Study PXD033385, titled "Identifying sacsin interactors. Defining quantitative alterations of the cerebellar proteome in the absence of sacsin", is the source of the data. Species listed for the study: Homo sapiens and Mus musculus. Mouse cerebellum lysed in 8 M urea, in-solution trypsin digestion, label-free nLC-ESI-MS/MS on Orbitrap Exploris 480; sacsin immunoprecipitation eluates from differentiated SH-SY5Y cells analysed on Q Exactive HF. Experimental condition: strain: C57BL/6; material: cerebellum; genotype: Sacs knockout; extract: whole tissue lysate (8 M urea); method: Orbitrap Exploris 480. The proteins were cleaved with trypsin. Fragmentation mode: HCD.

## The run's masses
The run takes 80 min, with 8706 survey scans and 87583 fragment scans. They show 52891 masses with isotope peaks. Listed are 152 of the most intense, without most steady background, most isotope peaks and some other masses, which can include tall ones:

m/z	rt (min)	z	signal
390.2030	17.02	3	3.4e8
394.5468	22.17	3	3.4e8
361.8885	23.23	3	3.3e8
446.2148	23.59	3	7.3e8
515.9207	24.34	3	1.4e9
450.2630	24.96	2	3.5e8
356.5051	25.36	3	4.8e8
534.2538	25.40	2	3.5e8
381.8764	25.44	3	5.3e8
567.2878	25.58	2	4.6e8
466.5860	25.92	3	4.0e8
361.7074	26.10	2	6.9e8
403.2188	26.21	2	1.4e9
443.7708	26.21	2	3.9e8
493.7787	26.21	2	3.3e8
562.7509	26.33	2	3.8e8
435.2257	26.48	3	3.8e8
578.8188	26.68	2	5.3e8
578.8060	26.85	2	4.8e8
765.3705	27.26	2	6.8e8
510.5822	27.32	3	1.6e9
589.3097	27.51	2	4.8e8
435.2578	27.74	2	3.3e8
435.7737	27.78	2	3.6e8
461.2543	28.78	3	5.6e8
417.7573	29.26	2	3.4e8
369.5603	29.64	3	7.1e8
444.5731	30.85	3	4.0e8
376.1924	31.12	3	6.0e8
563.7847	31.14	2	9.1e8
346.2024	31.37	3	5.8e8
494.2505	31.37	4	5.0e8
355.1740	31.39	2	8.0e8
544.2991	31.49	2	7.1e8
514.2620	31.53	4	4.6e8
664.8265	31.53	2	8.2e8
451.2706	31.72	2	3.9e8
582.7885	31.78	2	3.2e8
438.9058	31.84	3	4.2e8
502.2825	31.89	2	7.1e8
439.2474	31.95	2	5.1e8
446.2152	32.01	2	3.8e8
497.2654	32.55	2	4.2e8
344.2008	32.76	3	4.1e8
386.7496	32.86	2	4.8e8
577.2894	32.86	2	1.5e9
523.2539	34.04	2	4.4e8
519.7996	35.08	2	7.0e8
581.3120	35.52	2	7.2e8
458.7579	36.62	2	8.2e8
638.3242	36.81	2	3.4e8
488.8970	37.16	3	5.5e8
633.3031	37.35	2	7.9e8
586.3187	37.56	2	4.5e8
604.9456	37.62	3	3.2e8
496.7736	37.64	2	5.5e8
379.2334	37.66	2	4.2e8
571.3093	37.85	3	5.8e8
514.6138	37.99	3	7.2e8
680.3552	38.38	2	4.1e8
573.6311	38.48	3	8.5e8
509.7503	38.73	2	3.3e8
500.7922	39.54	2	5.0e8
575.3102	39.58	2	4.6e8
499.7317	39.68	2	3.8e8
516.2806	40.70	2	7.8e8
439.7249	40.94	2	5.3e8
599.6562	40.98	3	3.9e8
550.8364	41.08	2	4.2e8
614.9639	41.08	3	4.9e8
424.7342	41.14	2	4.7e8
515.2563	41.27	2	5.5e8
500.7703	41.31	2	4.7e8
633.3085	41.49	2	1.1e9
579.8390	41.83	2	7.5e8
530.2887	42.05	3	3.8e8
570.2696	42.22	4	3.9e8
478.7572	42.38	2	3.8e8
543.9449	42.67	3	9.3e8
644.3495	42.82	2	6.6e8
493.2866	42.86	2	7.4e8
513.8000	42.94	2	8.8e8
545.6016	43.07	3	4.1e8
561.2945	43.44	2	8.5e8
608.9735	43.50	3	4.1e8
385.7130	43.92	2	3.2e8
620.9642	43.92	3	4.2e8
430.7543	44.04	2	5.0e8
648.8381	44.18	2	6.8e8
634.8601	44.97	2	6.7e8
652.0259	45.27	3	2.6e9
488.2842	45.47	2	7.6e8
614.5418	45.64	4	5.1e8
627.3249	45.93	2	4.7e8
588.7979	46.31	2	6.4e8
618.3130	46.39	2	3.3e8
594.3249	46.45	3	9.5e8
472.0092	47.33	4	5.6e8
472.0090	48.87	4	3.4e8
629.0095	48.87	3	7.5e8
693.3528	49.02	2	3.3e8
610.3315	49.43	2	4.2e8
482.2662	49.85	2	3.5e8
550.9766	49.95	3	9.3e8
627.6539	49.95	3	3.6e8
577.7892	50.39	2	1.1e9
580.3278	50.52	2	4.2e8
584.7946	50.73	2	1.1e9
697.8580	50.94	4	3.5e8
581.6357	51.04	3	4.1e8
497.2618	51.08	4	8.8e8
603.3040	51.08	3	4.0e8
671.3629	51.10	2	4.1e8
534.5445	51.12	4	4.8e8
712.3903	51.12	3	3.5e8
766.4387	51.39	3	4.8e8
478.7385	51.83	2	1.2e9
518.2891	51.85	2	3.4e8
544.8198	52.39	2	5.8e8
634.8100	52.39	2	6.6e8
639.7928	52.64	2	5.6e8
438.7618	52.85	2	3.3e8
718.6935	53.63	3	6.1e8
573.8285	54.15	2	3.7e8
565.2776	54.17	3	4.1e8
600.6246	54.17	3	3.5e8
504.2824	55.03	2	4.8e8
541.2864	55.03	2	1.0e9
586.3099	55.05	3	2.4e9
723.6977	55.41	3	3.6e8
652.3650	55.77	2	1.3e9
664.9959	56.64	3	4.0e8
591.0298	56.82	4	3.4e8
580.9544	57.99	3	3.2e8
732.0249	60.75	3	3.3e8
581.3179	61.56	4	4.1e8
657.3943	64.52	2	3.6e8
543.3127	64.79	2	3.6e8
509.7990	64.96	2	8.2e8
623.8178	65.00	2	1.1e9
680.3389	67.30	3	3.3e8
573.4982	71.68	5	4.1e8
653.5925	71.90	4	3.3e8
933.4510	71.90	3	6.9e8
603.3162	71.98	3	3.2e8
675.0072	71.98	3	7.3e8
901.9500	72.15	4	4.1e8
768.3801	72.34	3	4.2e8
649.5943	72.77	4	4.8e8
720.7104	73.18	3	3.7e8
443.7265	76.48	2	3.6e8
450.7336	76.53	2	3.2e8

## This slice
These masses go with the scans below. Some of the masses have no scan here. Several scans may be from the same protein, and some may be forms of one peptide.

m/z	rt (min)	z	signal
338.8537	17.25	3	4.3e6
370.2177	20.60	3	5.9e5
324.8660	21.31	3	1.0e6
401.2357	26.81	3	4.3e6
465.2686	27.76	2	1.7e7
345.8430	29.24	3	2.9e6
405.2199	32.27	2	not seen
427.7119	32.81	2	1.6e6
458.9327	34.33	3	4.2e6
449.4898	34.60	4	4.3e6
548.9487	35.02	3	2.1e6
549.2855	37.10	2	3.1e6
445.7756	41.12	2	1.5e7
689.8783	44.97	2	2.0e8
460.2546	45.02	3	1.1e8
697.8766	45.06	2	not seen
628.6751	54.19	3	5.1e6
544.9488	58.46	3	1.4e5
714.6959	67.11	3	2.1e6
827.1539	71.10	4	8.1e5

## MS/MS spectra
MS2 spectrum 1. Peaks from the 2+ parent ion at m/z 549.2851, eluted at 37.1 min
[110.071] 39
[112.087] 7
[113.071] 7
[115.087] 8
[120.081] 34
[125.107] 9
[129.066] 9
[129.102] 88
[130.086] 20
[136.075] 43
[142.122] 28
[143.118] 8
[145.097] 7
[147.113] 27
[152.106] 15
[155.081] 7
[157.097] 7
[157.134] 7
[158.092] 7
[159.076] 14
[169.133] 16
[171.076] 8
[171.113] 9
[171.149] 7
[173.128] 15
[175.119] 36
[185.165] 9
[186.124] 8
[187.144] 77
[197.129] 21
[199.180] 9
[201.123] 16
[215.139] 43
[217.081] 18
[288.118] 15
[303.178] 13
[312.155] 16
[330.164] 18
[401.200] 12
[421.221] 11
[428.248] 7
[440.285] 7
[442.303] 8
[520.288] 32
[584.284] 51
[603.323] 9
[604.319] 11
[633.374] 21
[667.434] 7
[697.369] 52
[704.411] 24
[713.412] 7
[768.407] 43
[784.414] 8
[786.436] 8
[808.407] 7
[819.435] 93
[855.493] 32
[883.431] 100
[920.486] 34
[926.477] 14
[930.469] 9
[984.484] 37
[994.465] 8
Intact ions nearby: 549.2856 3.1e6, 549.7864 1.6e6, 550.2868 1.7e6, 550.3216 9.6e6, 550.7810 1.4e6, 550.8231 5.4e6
Explained peaks:
mz,ion
175.12,y1 +R
421.22,y3 +M[+15.9949]V
584.28,y4 +Y
697.37,y5 +L
768.41,y6 +A
883.43,y7 +D
984.48,y8 +T
215.14,b2 +LT
330.16,b3 +D
401.20,b4 +A
158.09,y1-NH3
520.29,y4-CH4SO
633.37,y5-CH4SO
704.41,y6-CH4SO
819.44,y7-CH4SO
920.49,y8-CH4SO
197.13,b2-H2O
312.16,b3-H2O
187.14,a2
217.08,int TD
288.12,int TDA
112.09,immonium R-NH3
136.08,immonium Y
Assignment: LTDALYM[+15.9949]VR
Confidence: 99%
Lower-ranked matches: none in contention

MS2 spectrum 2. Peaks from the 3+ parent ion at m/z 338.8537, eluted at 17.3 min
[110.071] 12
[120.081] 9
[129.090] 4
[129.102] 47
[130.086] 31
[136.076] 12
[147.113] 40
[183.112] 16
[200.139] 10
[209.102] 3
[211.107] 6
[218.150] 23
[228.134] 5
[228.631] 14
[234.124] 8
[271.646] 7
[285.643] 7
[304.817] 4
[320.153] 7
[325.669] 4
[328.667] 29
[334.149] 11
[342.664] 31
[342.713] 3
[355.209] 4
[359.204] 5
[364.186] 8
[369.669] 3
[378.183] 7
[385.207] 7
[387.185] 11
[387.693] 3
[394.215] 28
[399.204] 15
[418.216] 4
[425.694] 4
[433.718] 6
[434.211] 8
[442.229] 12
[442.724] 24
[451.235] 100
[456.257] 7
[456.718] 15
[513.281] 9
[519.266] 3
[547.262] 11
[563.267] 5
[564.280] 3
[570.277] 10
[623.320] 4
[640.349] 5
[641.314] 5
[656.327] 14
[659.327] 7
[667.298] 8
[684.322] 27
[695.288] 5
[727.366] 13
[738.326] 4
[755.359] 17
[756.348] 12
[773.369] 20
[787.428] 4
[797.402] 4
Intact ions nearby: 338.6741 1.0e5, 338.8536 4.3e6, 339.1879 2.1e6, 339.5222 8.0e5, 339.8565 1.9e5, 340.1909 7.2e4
Explained peaks:
mz,ion
147.11,y1 +K
218.15,y2 +A
355.21,y3 +H
640.35,y5 +RE
787.43,y6 +F
394.22,y6(2+)
451.24,y7(2+) +N
228.13,b2 +LN
797.40,b6
399.20,b6(2+)
129.10,y1-H2O
130.09,y1-NH3
623.32,y5-NH3
385.21,y6-H2O(2+)
442.23,y7-H2O(2+)
442.72,y7-NH3(2+)
211.11,b2-NH3
200.14,a2
209.10,int HA
418.22,int NFR
547.26,int NFRE
570.28,int FREH
110.07,immonium H
120.08,immonium F
Assignment: LNFREHAK
Confidence: 99%
Lower-ranked matches: none in contention

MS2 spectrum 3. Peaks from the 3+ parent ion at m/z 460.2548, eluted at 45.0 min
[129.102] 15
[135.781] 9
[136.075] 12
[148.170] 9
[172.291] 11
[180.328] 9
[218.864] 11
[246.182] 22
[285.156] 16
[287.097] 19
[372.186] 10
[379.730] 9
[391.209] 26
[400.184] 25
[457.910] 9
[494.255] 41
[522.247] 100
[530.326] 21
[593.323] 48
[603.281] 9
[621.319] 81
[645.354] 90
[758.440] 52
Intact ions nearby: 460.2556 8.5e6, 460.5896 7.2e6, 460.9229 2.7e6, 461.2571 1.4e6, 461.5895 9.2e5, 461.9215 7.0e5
Explained peaks:
mz,ion
246.18,y2 +VK
530.33,y5 +NGI
645.35,y6 +D
758.44,y7 +I
379.73,y7(2+)
391.21,b3 +RFS
522.25,b4 +M
621.32,b5 +V
129.10,y1-H2O
494.26,a4
593.32,a5
285.16,int NGI
287.10,int DNG
400.18,int IDNG
Assignment: RFSMVIDNGIVK
Confidence: 99%
Lower-ranked matches: none in contention

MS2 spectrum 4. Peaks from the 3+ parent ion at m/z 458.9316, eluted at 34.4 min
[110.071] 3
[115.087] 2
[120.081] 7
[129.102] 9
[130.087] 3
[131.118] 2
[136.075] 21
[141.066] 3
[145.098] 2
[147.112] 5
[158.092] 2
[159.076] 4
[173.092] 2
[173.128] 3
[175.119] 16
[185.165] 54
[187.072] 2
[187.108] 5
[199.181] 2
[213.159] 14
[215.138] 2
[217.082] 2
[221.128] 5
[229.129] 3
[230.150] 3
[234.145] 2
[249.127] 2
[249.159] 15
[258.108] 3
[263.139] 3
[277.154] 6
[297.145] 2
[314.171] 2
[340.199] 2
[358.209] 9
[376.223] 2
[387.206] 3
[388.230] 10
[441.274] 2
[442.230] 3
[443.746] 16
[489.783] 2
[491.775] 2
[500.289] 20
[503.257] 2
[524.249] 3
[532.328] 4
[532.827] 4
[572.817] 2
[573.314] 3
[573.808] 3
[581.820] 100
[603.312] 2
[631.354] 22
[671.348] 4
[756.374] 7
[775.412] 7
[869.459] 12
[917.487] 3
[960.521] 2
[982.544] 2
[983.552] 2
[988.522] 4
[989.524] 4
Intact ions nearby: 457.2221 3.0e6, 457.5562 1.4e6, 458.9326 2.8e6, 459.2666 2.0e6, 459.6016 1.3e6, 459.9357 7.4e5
Explained peaks:
mz,ion
175.12,y1 +R
388.23,y4 +AAA
503.26,y5 +D
387.21,y7(2+) +NR
443.75,y8(2+) +L
500.29,y9(2+) +I
581.82,y10(2+) +Y
631.35,y11(2+) +V
213.16,b2 +LV
376.22,b3 +Y
158.09,y1-NH3
229.13,y2-NH3
756.37,y7-NH3
869.46,y8-NH3
982.54,y9-NH3
491.78,y9-NH3(2+)
572.82,y10-H2O(2+)
358.21,b3-H2O
185.17,a2
159.08,int DA-CO
187.07,int DA
249.16,int YI-CO
258.11,int DAA
263.14,int VY
277.15,int YI
136.08,immonium Y
983.55,y9-NH3 13C
Assignment: LVYILNRDAAAR
Confidence: 99%
Lower-ranked matches: none in contention

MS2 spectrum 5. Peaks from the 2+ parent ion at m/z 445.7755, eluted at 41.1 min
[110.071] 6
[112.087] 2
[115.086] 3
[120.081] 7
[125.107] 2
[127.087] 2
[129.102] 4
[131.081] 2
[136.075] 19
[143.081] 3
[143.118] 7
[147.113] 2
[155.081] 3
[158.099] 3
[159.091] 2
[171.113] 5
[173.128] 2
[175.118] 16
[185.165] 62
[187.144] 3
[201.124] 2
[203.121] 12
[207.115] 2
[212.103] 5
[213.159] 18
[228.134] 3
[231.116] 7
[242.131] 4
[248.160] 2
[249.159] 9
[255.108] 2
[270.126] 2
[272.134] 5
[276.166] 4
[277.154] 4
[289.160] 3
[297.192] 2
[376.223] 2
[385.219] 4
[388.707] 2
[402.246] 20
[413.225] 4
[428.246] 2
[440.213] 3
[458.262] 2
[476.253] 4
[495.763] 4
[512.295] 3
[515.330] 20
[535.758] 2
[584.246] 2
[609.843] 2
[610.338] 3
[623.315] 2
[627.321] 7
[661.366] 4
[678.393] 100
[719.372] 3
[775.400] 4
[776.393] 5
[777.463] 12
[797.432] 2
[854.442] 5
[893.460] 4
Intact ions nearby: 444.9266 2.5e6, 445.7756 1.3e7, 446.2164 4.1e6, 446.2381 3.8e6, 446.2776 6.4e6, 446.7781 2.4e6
Against scan 4, this peptide measures about 484.24 Da lighter. Recurring here: scan 4's b2, b3 and y1.
Explained peaks:
mz,ion
175.12,y1 +R
289.16,y2 +N
402.25,y3 +L
515.33,y4 +I
678.39,y5 +Y
777.46,y6 +V
213.16,b2 +LV
376.22,b3 +Y
272.13,y2-NH3
385.22,y3-NH3
661.37,y5-NH3
185.17,a2
228.13,int LN
249.16,int YI-CO
277.15,int YI
112.09,immonium R-NH3
136.08,immonium Y
Assignment: LVYILNR
Confidence: 99%
Lower-ranked matches: none in contention

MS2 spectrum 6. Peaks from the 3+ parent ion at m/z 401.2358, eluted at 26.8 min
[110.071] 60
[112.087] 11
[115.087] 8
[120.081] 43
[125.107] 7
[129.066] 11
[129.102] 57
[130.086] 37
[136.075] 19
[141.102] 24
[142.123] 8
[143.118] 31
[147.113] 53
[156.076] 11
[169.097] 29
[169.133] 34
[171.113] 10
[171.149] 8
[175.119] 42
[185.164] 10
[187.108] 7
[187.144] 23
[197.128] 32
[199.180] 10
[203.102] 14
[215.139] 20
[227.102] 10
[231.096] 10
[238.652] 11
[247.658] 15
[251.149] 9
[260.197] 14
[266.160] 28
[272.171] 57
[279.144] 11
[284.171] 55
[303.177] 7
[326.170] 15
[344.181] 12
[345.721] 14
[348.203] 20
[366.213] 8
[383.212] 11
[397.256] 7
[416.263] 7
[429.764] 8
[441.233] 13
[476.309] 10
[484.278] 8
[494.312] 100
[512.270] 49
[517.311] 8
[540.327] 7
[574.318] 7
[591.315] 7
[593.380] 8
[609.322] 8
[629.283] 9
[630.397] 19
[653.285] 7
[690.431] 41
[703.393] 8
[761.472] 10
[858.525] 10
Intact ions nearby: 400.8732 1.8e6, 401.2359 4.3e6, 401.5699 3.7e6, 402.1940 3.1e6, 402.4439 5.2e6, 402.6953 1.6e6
Explained peaks:
mz,ion
147.11,y1 +K
284.17,y2 +H
397.26,y3 +I
494.31,y4 +P
247.66,y4(2+)
593.38,y5 +V
690.43,y6 +P
345.72,y6(2+)
761.47,y7 +A
858.53,y8 +P
429.76,y8(2+)
215.14,b2 +LT
344.18,b3 +E
441.23,b4 +P
512.27,b5 +A
609.32,b6 +P
129.10,y1-H2O
130.09,y1-NH3
266.16,y2-H2O
197.13,b2-H2O
326.17,b3-H2O
591.32,b6-H2O
187.14,a2
484.28,a5
141.10,int PA-CO
169.10,int PA
203.10,int TE-CO
227.10,int EP
231.10,int TE
251.15,int IH
348.20,int PIH
110.07,immonium H
Assignment: LTEPAPVPIHK
Confidence: 99%
Lower-ranked matches: none in contention

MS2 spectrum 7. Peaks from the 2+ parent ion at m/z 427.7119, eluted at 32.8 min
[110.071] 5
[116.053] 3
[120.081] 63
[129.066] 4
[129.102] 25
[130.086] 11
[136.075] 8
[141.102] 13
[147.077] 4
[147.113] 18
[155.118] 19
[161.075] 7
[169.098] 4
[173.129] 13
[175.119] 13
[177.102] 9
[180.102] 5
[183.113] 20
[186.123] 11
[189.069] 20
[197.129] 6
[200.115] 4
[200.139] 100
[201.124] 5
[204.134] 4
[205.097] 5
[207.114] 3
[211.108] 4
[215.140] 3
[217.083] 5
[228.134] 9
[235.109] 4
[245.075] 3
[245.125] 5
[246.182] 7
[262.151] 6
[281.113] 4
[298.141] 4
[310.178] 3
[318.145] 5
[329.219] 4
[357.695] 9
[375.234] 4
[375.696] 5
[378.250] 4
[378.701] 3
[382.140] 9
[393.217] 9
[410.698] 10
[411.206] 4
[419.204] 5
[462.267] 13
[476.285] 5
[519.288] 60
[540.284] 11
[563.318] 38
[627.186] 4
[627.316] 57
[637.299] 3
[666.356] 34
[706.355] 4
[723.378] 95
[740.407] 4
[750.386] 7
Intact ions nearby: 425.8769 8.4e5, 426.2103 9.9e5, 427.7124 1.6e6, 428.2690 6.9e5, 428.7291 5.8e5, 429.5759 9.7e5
Explained peaks:
mz,ion
175.12,y1 +R
262.15,y2 +S
375.23,y3 +I
462.27,y4 +S
519.29,y5 +G
666.36,y6 +F
723.38,y7 +G
189.07,b2 +MG
245.13,y2-NH3
706.36,y7-NH3
161.08,a2
419.20,precursor-NH3(2+)
120.08,immonium F
Assignment: MGFGSISR
Confidence: 99%
Lower-ranked matches: none in contention

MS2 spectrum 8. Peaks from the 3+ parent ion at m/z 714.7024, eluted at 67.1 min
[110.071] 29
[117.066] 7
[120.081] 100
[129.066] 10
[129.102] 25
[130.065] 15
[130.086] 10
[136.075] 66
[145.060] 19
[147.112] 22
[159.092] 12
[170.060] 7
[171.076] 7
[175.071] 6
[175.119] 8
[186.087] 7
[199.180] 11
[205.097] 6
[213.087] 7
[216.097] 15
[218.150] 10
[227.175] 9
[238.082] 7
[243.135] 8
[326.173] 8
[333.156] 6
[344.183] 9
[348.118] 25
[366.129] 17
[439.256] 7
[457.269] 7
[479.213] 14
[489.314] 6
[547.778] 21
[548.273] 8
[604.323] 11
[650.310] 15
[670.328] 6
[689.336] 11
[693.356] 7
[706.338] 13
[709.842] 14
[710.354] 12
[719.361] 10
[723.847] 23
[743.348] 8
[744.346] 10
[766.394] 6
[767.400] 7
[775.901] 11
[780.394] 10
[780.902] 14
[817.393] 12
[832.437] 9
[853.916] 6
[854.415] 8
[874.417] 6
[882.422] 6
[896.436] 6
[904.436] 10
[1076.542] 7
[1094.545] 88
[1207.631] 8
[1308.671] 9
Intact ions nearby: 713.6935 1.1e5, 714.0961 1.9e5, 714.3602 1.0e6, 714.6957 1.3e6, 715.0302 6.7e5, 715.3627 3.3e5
Explained peaks:
mz,ion
147.11,y1 +K
489.31,y4 +SRV
767.40,y6 +YD
896.44,y7 +E
1094.55,y9 +PT
547.78,y9(2+)
1207.63,y10 +L
604.32,y10(2+)
1308.67,y11 +T
719.36,y12(2+) +E
775.90,y13(2+) +L
832.44,y14(2+) +I
366.13,b3 +DSY
479.21,b4 +L
129.10,y1-H2O
130.09,y1-NH3
1076.54,y9-H2O
710.35,y12-H2O(2+)
348.12,b3-H2O
175.07,a2
326.17,int LET-H2O
344.18,int LET
136.08,immonium Y
Assignment: DSYLILETLPTEYDSRVK
Confidence: 99%
Lower-ranked matches: none in contention

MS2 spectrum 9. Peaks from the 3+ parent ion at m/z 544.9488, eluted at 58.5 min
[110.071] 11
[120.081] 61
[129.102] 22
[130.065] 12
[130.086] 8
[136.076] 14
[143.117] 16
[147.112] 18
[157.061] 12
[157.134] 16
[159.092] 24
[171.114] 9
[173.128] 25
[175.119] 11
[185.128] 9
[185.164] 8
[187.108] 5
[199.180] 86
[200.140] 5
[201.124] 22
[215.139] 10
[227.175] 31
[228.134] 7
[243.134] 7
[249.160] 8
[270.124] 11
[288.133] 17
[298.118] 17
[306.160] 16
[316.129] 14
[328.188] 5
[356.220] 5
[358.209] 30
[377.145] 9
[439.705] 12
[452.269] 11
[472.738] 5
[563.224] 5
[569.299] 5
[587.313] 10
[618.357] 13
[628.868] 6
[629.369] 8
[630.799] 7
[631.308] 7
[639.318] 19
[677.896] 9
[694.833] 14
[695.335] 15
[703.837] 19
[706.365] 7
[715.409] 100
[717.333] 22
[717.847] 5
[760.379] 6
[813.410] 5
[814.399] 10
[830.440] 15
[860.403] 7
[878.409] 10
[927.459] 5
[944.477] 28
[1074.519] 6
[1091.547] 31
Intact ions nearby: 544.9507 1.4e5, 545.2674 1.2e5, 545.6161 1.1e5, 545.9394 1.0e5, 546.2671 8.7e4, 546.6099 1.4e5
Explained peaks:
mz,ion
147.11,y1 +K
618.36,y5
715.41,y6 +P
358.21,y6(2+)
830.44,y7 +D
944.48,y8 +N
472.74,y8(2+)
1091.55,y9 +F
639.32,y10(2+) +W
703.84,y11(2+) +E
760.38,y12(2+) +L
227.18,b2 +LL
356.22,b3 +E
129.10,y1-H2O
130.09,y1-NH3
813.41,y7-NH3
927.46,y8-NH3
1074.52,y9-NH3
630.80,y10-NH3(2+)
694.83,y11-H2O(2+)
199.18,a2
173.13,int SL-CO
201.12,int SL
215.14,int LE-CO
243.13,int LE
288.13,int EW-CO
298.12,int EW-H2O
316.13,int EW
377.15,int FND
563.22,int WFND
120.08,immonium F
159.09,immonium W
695.34,y11-H2O(2+) 13C
Assignment: LLEWFNDPSLRDK
Confidence: 99%
Lower-ranked matches: none in contention

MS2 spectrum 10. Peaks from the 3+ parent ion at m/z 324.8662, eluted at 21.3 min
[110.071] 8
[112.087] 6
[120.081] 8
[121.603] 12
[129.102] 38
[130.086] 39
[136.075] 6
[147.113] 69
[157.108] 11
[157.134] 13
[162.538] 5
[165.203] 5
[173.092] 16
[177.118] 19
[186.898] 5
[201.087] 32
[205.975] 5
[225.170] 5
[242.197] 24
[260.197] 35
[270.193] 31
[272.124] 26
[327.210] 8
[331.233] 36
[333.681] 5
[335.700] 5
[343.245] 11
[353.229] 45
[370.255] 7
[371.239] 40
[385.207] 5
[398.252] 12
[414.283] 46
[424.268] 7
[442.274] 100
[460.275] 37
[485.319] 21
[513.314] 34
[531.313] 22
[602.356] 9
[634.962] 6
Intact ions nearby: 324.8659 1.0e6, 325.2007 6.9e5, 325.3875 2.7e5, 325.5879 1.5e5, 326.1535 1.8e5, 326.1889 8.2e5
Explained peaks:
mz,ion
147.11,y1 +K
260.20,y2 +L
331.23,y3 +A
460.28,y4 +E
531.31,y5 +A
602.36,y6 +A
270.19,b2 +RI
371.24,b3 +T
442.27,b4 +A
513.31,b5 +A
129.10,y1-H2O
130.09,y1-NH3
353.23,b3-H2O
177.12,b3-H2O(2+)
424.27,b4-H2O
242.20,a2
343.25,a3
414.28,a4
485.32,a5
173.09,int TA
201.09,int AE
272.12,int AAE
385.21,int AEAL
112.09,immonium R-NH3
Assignment: RITAAEALK
Confidence: 99%
Lower-ranked matches: none in contention

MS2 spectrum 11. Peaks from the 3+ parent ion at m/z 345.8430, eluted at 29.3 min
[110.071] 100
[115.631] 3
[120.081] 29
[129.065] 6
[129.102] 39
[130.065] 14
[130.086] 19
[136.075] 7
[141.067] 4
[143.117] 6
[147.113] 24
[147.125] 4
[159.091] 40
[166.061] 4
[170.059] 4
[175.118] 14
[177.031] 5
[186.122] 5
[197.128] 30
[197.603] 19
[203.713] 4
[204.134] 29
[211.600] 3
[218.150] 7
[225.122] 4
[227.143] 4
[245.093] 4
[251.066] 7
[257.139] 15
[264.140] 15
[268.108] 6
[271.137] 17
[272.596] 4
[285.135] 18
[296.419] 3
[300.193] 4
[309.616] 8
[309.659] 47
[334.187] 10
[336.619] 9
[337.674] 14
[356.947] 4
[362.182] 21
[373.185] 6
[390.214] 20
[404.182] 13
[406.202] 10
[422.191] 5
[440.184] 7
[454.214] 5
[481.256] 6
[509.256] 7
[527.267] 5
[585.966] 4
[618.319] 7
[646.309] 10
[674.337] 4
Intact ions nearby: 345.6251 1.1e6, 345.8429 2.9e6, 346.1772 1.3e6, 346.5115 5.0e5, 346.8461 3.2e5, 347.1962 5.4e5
Explained peaks:
mz,ion
147.11,y1 +K
204.13,y2 +G
390.21,y3 +W
527.27,y4 +H
264.14,y4(2+)
674.34,y5 +F
337.67,y5(2+)
406.20,y6(2+) +H
271.14,y6(3+)
225.12,b2 +[-17.0265]-QL
362.18,b3 +H
509.26,b4 +F
646.31,b5 +H
129.10,y1-H2O
130.09,y1-NH3
186.12,y2-H2O
373.19,y3-NH3
197.13,a2
334.19,a3
481.26,a4
257.14,int HF-CO
285.14,int HF
422.19,int HFH
110.07,immonium H
120.08,immonium F
159.09,immonium W
Assignment: [-17.0265]-QLHFHWGK
Confidence: 99%
Lower-ranked matches: none in contention

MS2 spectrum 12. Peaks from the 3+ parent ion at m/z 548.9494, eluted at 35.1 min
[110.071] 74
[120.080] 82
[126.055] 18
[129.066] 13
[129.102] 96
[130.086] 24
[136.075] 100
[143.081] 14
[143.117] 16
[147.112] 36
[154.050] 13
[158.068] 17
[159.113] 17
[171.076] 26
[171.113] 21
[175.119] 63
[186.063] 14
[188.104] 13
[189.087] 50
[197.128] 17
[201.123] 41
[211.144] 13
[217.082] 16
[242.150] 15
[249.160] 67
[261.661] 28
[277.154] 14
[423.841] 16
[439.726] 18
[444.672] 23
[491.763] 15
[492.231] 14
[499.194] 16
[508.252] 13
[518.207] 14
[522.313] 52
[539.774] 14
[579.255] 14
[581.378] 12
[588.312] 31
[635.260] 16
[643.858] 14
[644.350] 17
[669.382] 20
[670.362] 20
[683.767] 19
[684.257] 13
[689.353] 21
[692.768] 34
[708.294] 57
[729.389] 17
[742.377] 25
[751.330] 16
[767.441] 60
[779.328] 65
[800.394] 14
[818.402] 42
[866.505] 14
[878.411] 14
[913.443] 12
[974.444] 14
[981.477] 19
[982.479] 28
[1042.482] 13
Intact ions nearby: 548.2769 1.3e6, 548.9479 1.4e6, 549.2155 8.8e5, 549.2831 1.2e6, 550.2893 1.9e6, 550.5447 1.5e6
Explained peaks:
mz,ion
147.11,y1 +K
581.38,y5
767.44,y7 +GE
866.51,y8 +V
579.26,b5
708.29,b6 +E
779.33,b7 +A
878.41,b8 +V
129.10,y1-H2O
130.09,y1-NH3
110.07,immonium H
136.08,immonium Y
Assignment: RYGDSEAVGEALHLK
Confidence: 90%
Lower-ranked matches: none in contention

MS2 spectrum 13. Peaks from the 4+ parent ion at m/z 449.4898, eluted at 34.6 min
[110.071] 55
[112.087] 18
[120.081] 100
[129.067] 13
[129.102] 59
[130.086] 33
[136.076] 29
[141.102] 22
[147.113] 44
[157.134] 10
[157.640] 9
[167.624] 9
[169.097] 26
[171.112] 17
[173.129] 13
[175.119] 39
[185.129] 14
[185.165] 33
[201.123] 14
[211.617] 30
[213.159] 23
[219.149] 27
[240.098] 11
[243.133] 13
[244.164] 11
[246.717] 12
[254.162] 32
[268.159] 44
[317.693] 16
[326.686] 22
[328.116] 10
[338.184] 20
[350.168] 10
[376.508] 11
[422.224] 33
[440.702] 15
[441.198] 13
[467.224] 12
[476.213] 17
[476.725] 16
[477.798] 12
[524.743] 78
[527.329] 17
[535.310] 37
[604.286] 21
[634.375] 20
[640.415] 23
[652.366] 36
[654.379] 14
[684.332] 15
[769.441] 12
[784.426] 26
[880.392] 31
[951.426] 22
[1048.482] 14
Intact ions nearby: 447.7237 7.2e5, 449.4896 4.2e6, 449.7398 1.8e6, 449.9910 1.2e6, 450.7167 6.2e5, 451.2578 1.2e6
Explained peaks:
mz,ion
175.12,y1 +R
338.18,y2 +Y
467.22,y3 +E
604.29,y4 +H
880.39,y6 +FE
440.70,y6(2+)
951.43,y7 +A
476.21,y7(2+)
1048.48,y8 +P
524.74,y8(2+)
350.17,y8(3+)
422.22,b3 +RHQ
211.62,b3(2+)
535.31,b4 +L
268.16,b4(2+)
634.38,b5 +V
317.69,b5(2+)
141.10,int PA-CO
169.10,int PA
185.17,int LV-CO
213.16,int LV
110.07,immonium H
112.09,immonium R-NH3
120.08,immonium F
136.08,immonium Y
Assignment: RHQLVLPAFEHEYR
Confidence: 99%
Lower-ranked matches: none in contention

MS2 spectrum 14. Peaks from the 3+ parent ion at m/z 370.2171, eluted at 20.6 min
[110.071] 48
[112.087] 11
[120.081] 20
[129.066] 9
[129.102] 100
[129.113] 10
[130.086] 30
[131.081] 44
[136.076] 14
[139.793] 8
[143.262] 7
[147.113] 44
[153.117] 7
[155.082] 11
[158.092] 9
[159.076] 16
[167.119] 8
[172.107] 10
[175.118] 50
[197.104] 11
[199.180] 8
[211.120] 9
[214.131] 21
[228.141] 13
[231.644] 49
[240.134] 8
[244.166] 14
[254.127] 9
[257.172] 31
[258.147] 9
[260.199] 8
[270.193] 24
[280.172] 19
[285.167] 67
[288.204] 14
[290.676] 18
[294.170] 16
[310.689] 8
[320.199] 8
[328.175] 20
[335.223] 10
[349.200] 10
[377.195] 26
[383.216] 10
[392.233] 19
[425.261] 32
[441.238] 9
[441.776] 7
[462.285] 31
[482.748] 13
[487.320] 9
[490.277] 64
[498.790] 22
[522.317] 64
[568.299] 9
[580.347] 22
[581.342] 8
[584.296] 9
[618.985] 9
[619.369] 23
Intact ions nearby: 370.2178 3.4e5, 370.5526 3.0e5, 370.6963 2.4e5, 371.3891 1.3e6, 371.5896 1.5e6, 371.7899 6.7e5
Explained peaks:
mz,ion
175.12,y1 +R
288.20,y2 +L
425.26,y3 +H
522.32,y4 +P
619.37,y5 +P
214.13,b2 +GR
377.20,b3 +Y
490.28,b4 +I
294.17,b5(2+) +P
158.09,y1-NH3
270.19,y2-H2O
197.10,b2-NH3
285.17,b5-H2O(2+)
349.20,a3
462.29,a4
110.07,immonium H
112.09,immonium R-NH3
129.11,immonium R
136.08,immonium Y
Assignment: GRYIPPHLR
Confidence: 99%
Lower-ranked matches: none in contention

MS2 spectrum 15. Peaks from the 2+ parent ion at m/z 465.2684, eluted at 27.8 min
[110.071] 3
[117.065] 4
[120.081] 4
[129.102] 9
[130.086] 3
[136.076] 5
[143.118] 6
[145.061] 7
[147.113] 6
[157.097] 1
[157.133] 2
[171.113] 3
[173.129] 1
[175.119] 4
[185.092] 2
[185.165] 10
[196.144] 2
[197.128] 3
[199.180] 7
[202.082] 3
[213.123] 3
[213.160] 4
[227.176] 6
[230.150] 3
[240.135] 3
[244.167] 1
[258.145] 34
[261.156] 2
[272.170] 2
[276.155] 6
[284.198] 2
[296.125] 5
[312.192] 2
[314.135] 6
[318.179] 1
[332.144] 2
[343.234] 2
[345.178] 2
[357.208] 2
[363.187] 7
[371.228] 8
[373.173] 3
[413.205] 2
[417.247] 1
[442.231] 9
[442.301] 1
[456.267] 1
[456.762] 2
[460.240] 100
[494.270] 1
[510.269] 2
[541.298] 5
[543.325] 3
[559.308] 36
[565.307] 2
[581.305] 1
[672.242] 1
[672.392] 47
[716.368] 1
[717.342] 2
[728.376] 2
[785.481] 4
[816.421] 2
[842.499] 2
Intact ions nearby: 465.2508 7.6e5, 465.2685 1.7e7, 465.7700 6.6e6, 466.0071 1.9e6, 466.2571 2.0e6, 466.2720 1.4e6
Explained peaks:
mz,ion
147.11,y1 +K
276.16,y2 +E
363.19,y3 +S
460.24,y4 +P
559.31,y5 +V
672.39,y6 +L
785.48,y7 +I
842.50,y8 +G
145.06,b2 +SG
258.15,b3 +I
371.23,b4 +L
129.10,y1-H2O
130.09,y1-NH3
345.18,y3-H2O
442.23,y4-H2O
541.30,y5-H2O
240.14,b3-H2O
117.07,a2
230.15,a3
343.23,a4
456.27,precursor-H2O(2+)
143.12,int GI-CO
157.10,int PS-CO
171.11,int GI
185.09,int PS
185.17,int LV-CO
197.13,int VP
199.18,int IL-CO
213.16,int LV
227.18,int IL
284.20,int GIL
296.13,int PSE-H2O
314.14,int PSE
413.21,int VPSE
Assignment: SGILVPSEK
Confidence: 99%
Lower-ranked matches: none in contention

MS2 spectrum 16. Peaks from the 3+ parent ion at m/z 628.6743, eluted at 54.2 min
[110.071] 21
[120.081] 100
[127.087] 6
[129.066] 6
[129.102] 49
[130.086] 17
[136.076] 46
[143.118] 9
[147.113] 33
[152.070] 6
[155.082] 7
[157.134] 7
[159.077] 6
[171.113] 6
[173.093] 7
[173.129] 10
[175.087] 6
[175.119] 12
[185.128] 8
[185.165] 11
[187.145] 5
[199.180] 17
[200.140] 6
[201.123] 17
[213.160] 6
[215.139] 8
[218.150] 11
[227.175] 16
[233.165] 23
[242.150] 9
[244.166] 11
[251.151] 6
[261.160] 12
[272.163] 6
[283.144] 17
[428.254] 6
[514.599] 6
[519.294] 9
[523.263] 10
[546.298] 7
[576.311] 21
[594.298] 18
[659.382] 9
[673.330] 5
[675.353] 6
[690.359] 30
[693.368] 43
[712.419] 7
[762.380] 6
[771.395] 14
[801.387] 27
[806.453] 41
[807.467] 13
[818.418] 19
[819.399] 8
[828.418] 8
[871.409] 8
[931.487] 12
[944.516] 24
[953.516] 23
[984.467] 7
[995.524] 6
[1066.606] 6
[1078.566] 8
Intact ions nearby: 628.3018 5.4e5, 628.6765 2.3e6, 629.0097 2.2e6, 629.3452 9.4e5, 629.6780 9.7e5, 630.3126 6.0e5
Explained peaks:
mz,ion
147.11,y1 +K
218.15,y2 +A
519.29,y5 +PGF
576.31,y6 +G
690.36,y7 +N
818.42,y8 +Q
1078.57,y10 +FL
171.11,b2 +AV
523.26,b5 +HNT
594.30,b6 +A
693.37,b7 +V
806.45,b8 +L
953.52,b9 +F
1066.61,b10 +L
129.10,y1-H2O
130.09,y1-NH3
200.14,y2-H2O
201.12,y2-NH3
673.33,y7-NH3
801.39,y8-NH3
675.35,b7-H2O
143.12,a2
127.09,int GP-CO
155.08,int GP
173.09,int TA
185.17,int VL-CO
213.16,int VL
233.17,int LF-CO
242.15,int LQ
261.16,int LF
110.07,immonium H
120.08,immonium F
Assignment: AVHNTAVLFLQNGPGFAK
Confidence: 99%
Lower-ranked matches: none in contention

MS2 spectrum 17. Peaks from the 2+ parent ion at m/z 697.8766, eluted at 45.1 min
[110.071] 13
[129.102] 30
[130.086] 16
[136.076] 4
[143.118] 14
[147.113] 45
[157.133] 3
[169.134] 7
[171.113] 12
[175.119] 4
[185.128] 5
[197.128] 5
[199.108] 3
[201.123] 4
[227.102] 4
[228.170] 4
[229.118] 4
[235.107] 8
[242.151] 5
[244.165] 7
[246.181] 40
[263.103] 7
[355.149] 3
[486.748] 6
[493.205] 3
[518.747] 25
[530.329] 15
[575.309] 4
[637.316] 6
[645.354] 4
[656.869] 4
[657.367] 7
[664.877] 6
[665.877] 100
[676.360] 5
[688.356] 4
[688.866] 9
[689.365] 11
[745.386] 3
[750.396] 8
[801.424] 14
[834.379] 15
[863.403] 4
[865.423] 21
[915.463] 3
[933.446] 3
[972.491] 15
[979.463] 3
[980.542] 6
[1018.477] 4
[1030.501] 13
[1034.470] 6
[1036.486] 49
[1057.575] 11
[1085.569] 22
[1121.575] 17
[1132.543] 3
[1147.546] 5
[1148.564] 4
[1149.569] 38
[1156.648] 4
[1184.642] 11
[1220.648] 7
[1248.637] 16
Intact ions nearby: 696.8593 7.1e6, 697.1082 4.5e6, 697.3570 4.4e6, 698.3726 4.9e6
Against scan 3, this peptide measures about 16.00 Da heavier. Recurring here: that scan's y2, y5 and y6. Shifted by that mass: scan 3's b5 to 637.32.
Explained peaks:
mz,ion
147.11,y1 +K
246.18,y2 +V
530.33,y5 +NGI
645.35,y6 +D
637.32,b5
750.40,b6 +I
865.42,b7 +D
979.46,b8 +N
1036.49,b9 +G
518.75,b9(2+)
1149.57,b10 +I
1248.64,b11 +V
129.10,y1-H2O
130.09,y1-NH3
228.17,y2-H2O
801.42,b7-CH4SO
915.46,b8-CH4SO
972.49,b9-CH4SO
1018.48,b9-H2O
1085.57,b10-CH4SO
1132.54,b10-NH3
1184.64,b11-CH4SO
1121.58,a10
1220.65,a11
665.88,precursor-CH4SO(2+)
688.87,precursor-H2O(2+)
689.37,precursor-NH3(2+)
143.12,int GI-CO
171.11,int GI
201.12,int ID-CO
229.12,int ID
235.11,int FS
Assignment: RFSM[+15.9949]VIDNGIVK
Confidence: 99%
Lower-ranked matches: none in contention

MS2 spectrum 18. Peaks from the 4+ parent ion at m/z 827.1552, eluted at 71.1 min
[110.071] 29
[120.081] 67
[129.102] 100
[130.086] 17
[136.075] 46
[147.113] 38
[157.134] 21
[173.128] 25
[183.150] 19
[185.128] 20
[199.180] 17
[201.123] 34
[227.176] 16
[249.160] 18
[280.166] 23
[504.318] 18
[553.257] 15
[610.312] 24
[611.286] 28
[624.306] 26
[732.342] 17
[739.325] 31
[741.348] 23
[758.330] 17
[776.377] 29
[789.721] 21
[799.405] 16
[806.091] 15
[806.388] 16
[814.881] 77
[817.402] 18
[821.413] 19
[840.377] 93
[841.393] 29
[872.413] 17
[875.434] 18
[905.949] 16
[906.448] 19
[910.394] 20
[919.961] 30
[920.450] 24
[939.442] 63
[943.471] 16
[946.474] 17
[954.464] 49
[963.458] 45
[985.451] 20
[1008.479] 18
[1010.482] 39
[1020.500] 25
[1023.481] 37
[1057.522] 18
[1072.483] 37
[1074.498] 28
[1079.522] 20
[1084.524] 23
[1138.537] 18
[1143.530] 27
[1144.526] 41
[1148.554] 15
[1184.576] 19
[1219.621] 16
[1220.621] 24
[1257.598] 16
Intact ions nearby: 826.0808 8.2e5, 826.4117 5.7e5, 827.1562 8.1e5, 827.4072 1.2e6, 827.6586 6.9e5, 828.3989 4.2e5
Explained peaks:
mz,ion
147.11,y1 +K
553.26,y5
624.31,y6 +A
739.33,y7 +D
840.38,y8 +T
939.44,y9 +V
1010.48,y10 +A
1138.54,y11 +Q
799.41,y22(3+)
910.39,b8
1023.48,b9 +L
741.35,b13(2+)
814.88,b14(2+) +F
919.96,b16(2+) +PI
963.46,b17(2+) +S
1084.52,b19(2+) +LE
1148.55,b20(2+) +Q
789.72,b21(3+) +A
129.10,y1-H2O
130.09,y1-NH3
776.38,y8-CH4SO
732.34,b13-H2O(2+)
954.46,b17-H2O(2+)
173.13,int IS-CO
201.12,int IS
110.07,immonium H
120.08,immonium F
Assignment: GQEHTIDELKQDSFPISLEQAVTDAAM[+15.9949]TSK
Confidence: 90%
Lower-ranked matches: none in contention
Further peaks fit a co-eluting peptide: IYKVPSTETEALASNLM[+15.9949]GMFEK (3+, m/z 825.74): b4 504.32, y5 611.29, y8 985.45, y9 1072.48, b11 1219.62

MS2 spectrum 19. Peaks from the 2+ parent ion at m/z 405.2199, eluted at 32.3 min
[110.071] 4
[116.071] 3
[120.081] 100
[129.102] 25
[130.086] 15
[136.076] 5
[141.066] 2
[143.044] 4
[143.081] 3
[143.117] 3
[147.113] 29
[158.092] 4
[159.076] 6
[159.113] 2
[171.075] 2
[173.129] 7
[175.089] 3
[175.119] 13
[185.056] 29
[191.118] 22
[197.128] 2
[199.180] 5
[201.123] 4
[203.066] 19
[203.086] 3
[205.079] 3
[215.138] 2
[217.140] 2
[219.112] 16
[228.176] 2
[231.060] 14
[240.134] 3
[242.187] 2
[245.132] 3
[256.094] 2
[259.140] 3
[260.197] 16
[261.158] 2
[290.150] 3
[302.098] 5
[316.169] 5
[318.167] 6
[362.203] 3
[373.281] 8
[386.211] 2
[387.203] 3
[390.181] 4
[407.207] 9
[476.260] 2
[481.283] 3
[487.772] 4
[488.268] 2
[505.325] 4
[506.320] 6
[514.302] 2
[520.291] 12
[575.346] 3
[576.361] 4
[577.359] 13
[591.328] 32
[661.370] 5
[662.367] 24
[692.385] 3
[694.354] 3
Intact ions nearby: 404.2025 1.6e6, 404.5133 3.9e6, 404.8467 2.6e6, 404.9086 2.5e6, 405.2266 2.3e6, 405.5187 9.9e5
Explained peaks:
mz,ion
175.12,y1 +R
407.21,y3 +MT
520.29,y4 +L
591.33,y5 +A
662.37,y6 +A
219.11,b2 +FA
290.15,b3 +A
158.09,y1-NH3
259.14,y2-NH3
390.18,y3-NH3
191.12,a2
143.08,int AA
245.13,int LM
316.17,int ALM
387.20,int AALM
120.08,immonium F
Assignment: FAALMTR
Confidence: 95%
Lower-ranked matches: none in contention

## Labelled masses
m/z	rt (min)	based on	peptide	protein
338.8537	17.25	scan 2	LNFREHAK	Map2
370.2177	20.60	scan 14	GRYIPPHLR	Ddx3x (or a close relative)
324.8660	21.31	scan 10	RITAAEALK	Camk2a
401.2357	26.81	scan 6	LTEPAPVPIHK	Rab3gap1
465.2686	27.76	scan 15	SGILVPSEK	Map2
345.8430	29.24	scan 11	[-17.0265]-QLHFHWGK	Ca7
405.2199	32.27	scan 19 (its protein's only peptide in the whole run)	FAALMTR	Kcnj13 (rests on one peptide)
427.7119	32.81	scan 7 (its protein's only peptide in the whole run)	MGFGSISR	Kazn (rests on one peptide)
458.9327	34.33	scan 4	LVYILNRDAAAR	Sf3b3
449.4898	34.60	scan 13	RHQLVLPAFEHEYR	Pcif1
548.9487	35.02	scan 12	RYGDSEAVGEALHLK	Sugp2
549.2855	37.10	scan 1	LTDALYM[+15.9949]VR	Ca7
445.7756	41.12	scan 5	LVYILNR	Sf3b3
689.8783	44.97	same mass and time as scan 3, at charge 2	RFSMVIDNGIVK	Prdx5
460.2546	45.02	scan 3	RFSMVIDNGIVK	Prdx5
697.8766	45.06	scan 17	RFSM[+15.9949]VIDNGIVK	Prdx5
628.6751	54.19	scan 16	AVHNTAVLFLQNGPGFAK	Pcif1
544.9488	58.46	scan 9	LLEWFNDPSLRDK	Rapgef2
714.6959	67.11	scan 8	DSYLILETLPTEYDSRVK	Psmc3
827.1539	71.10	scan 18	GQEHTIDELKQDSFPISLEQAVTDAAM[+15.9949]TSK	Map2

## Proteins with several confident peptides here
- Scans 1 and 11: 2 peptides of Carbonic anhydrase 7 (Ca7, Q9ERQ8). These scans cover residues 94-101 and 162-170 of its 264 residues.
- Scans 2, 15 and 18: 3 peptides of Microtubule-associated protein 2 (Map2, P20357). These scans cover residues 484-513, 1635-1643 and 1763-1770 of its 1828 residues.
- Scans 4 and 5: 2 peptides of Splicing factor 3B subunit 3 (Sf3b3, Q921M3). These scans cover residues 140-151 of its 1217 residues.
- Scans 13 and 16: 2 peptides of mRNA (2'-O-methyladenosine-N(6)-)-methyltransferase (Pcif1, P59114). These scans cover residues 605-618 and 634-651 of its 706 residues.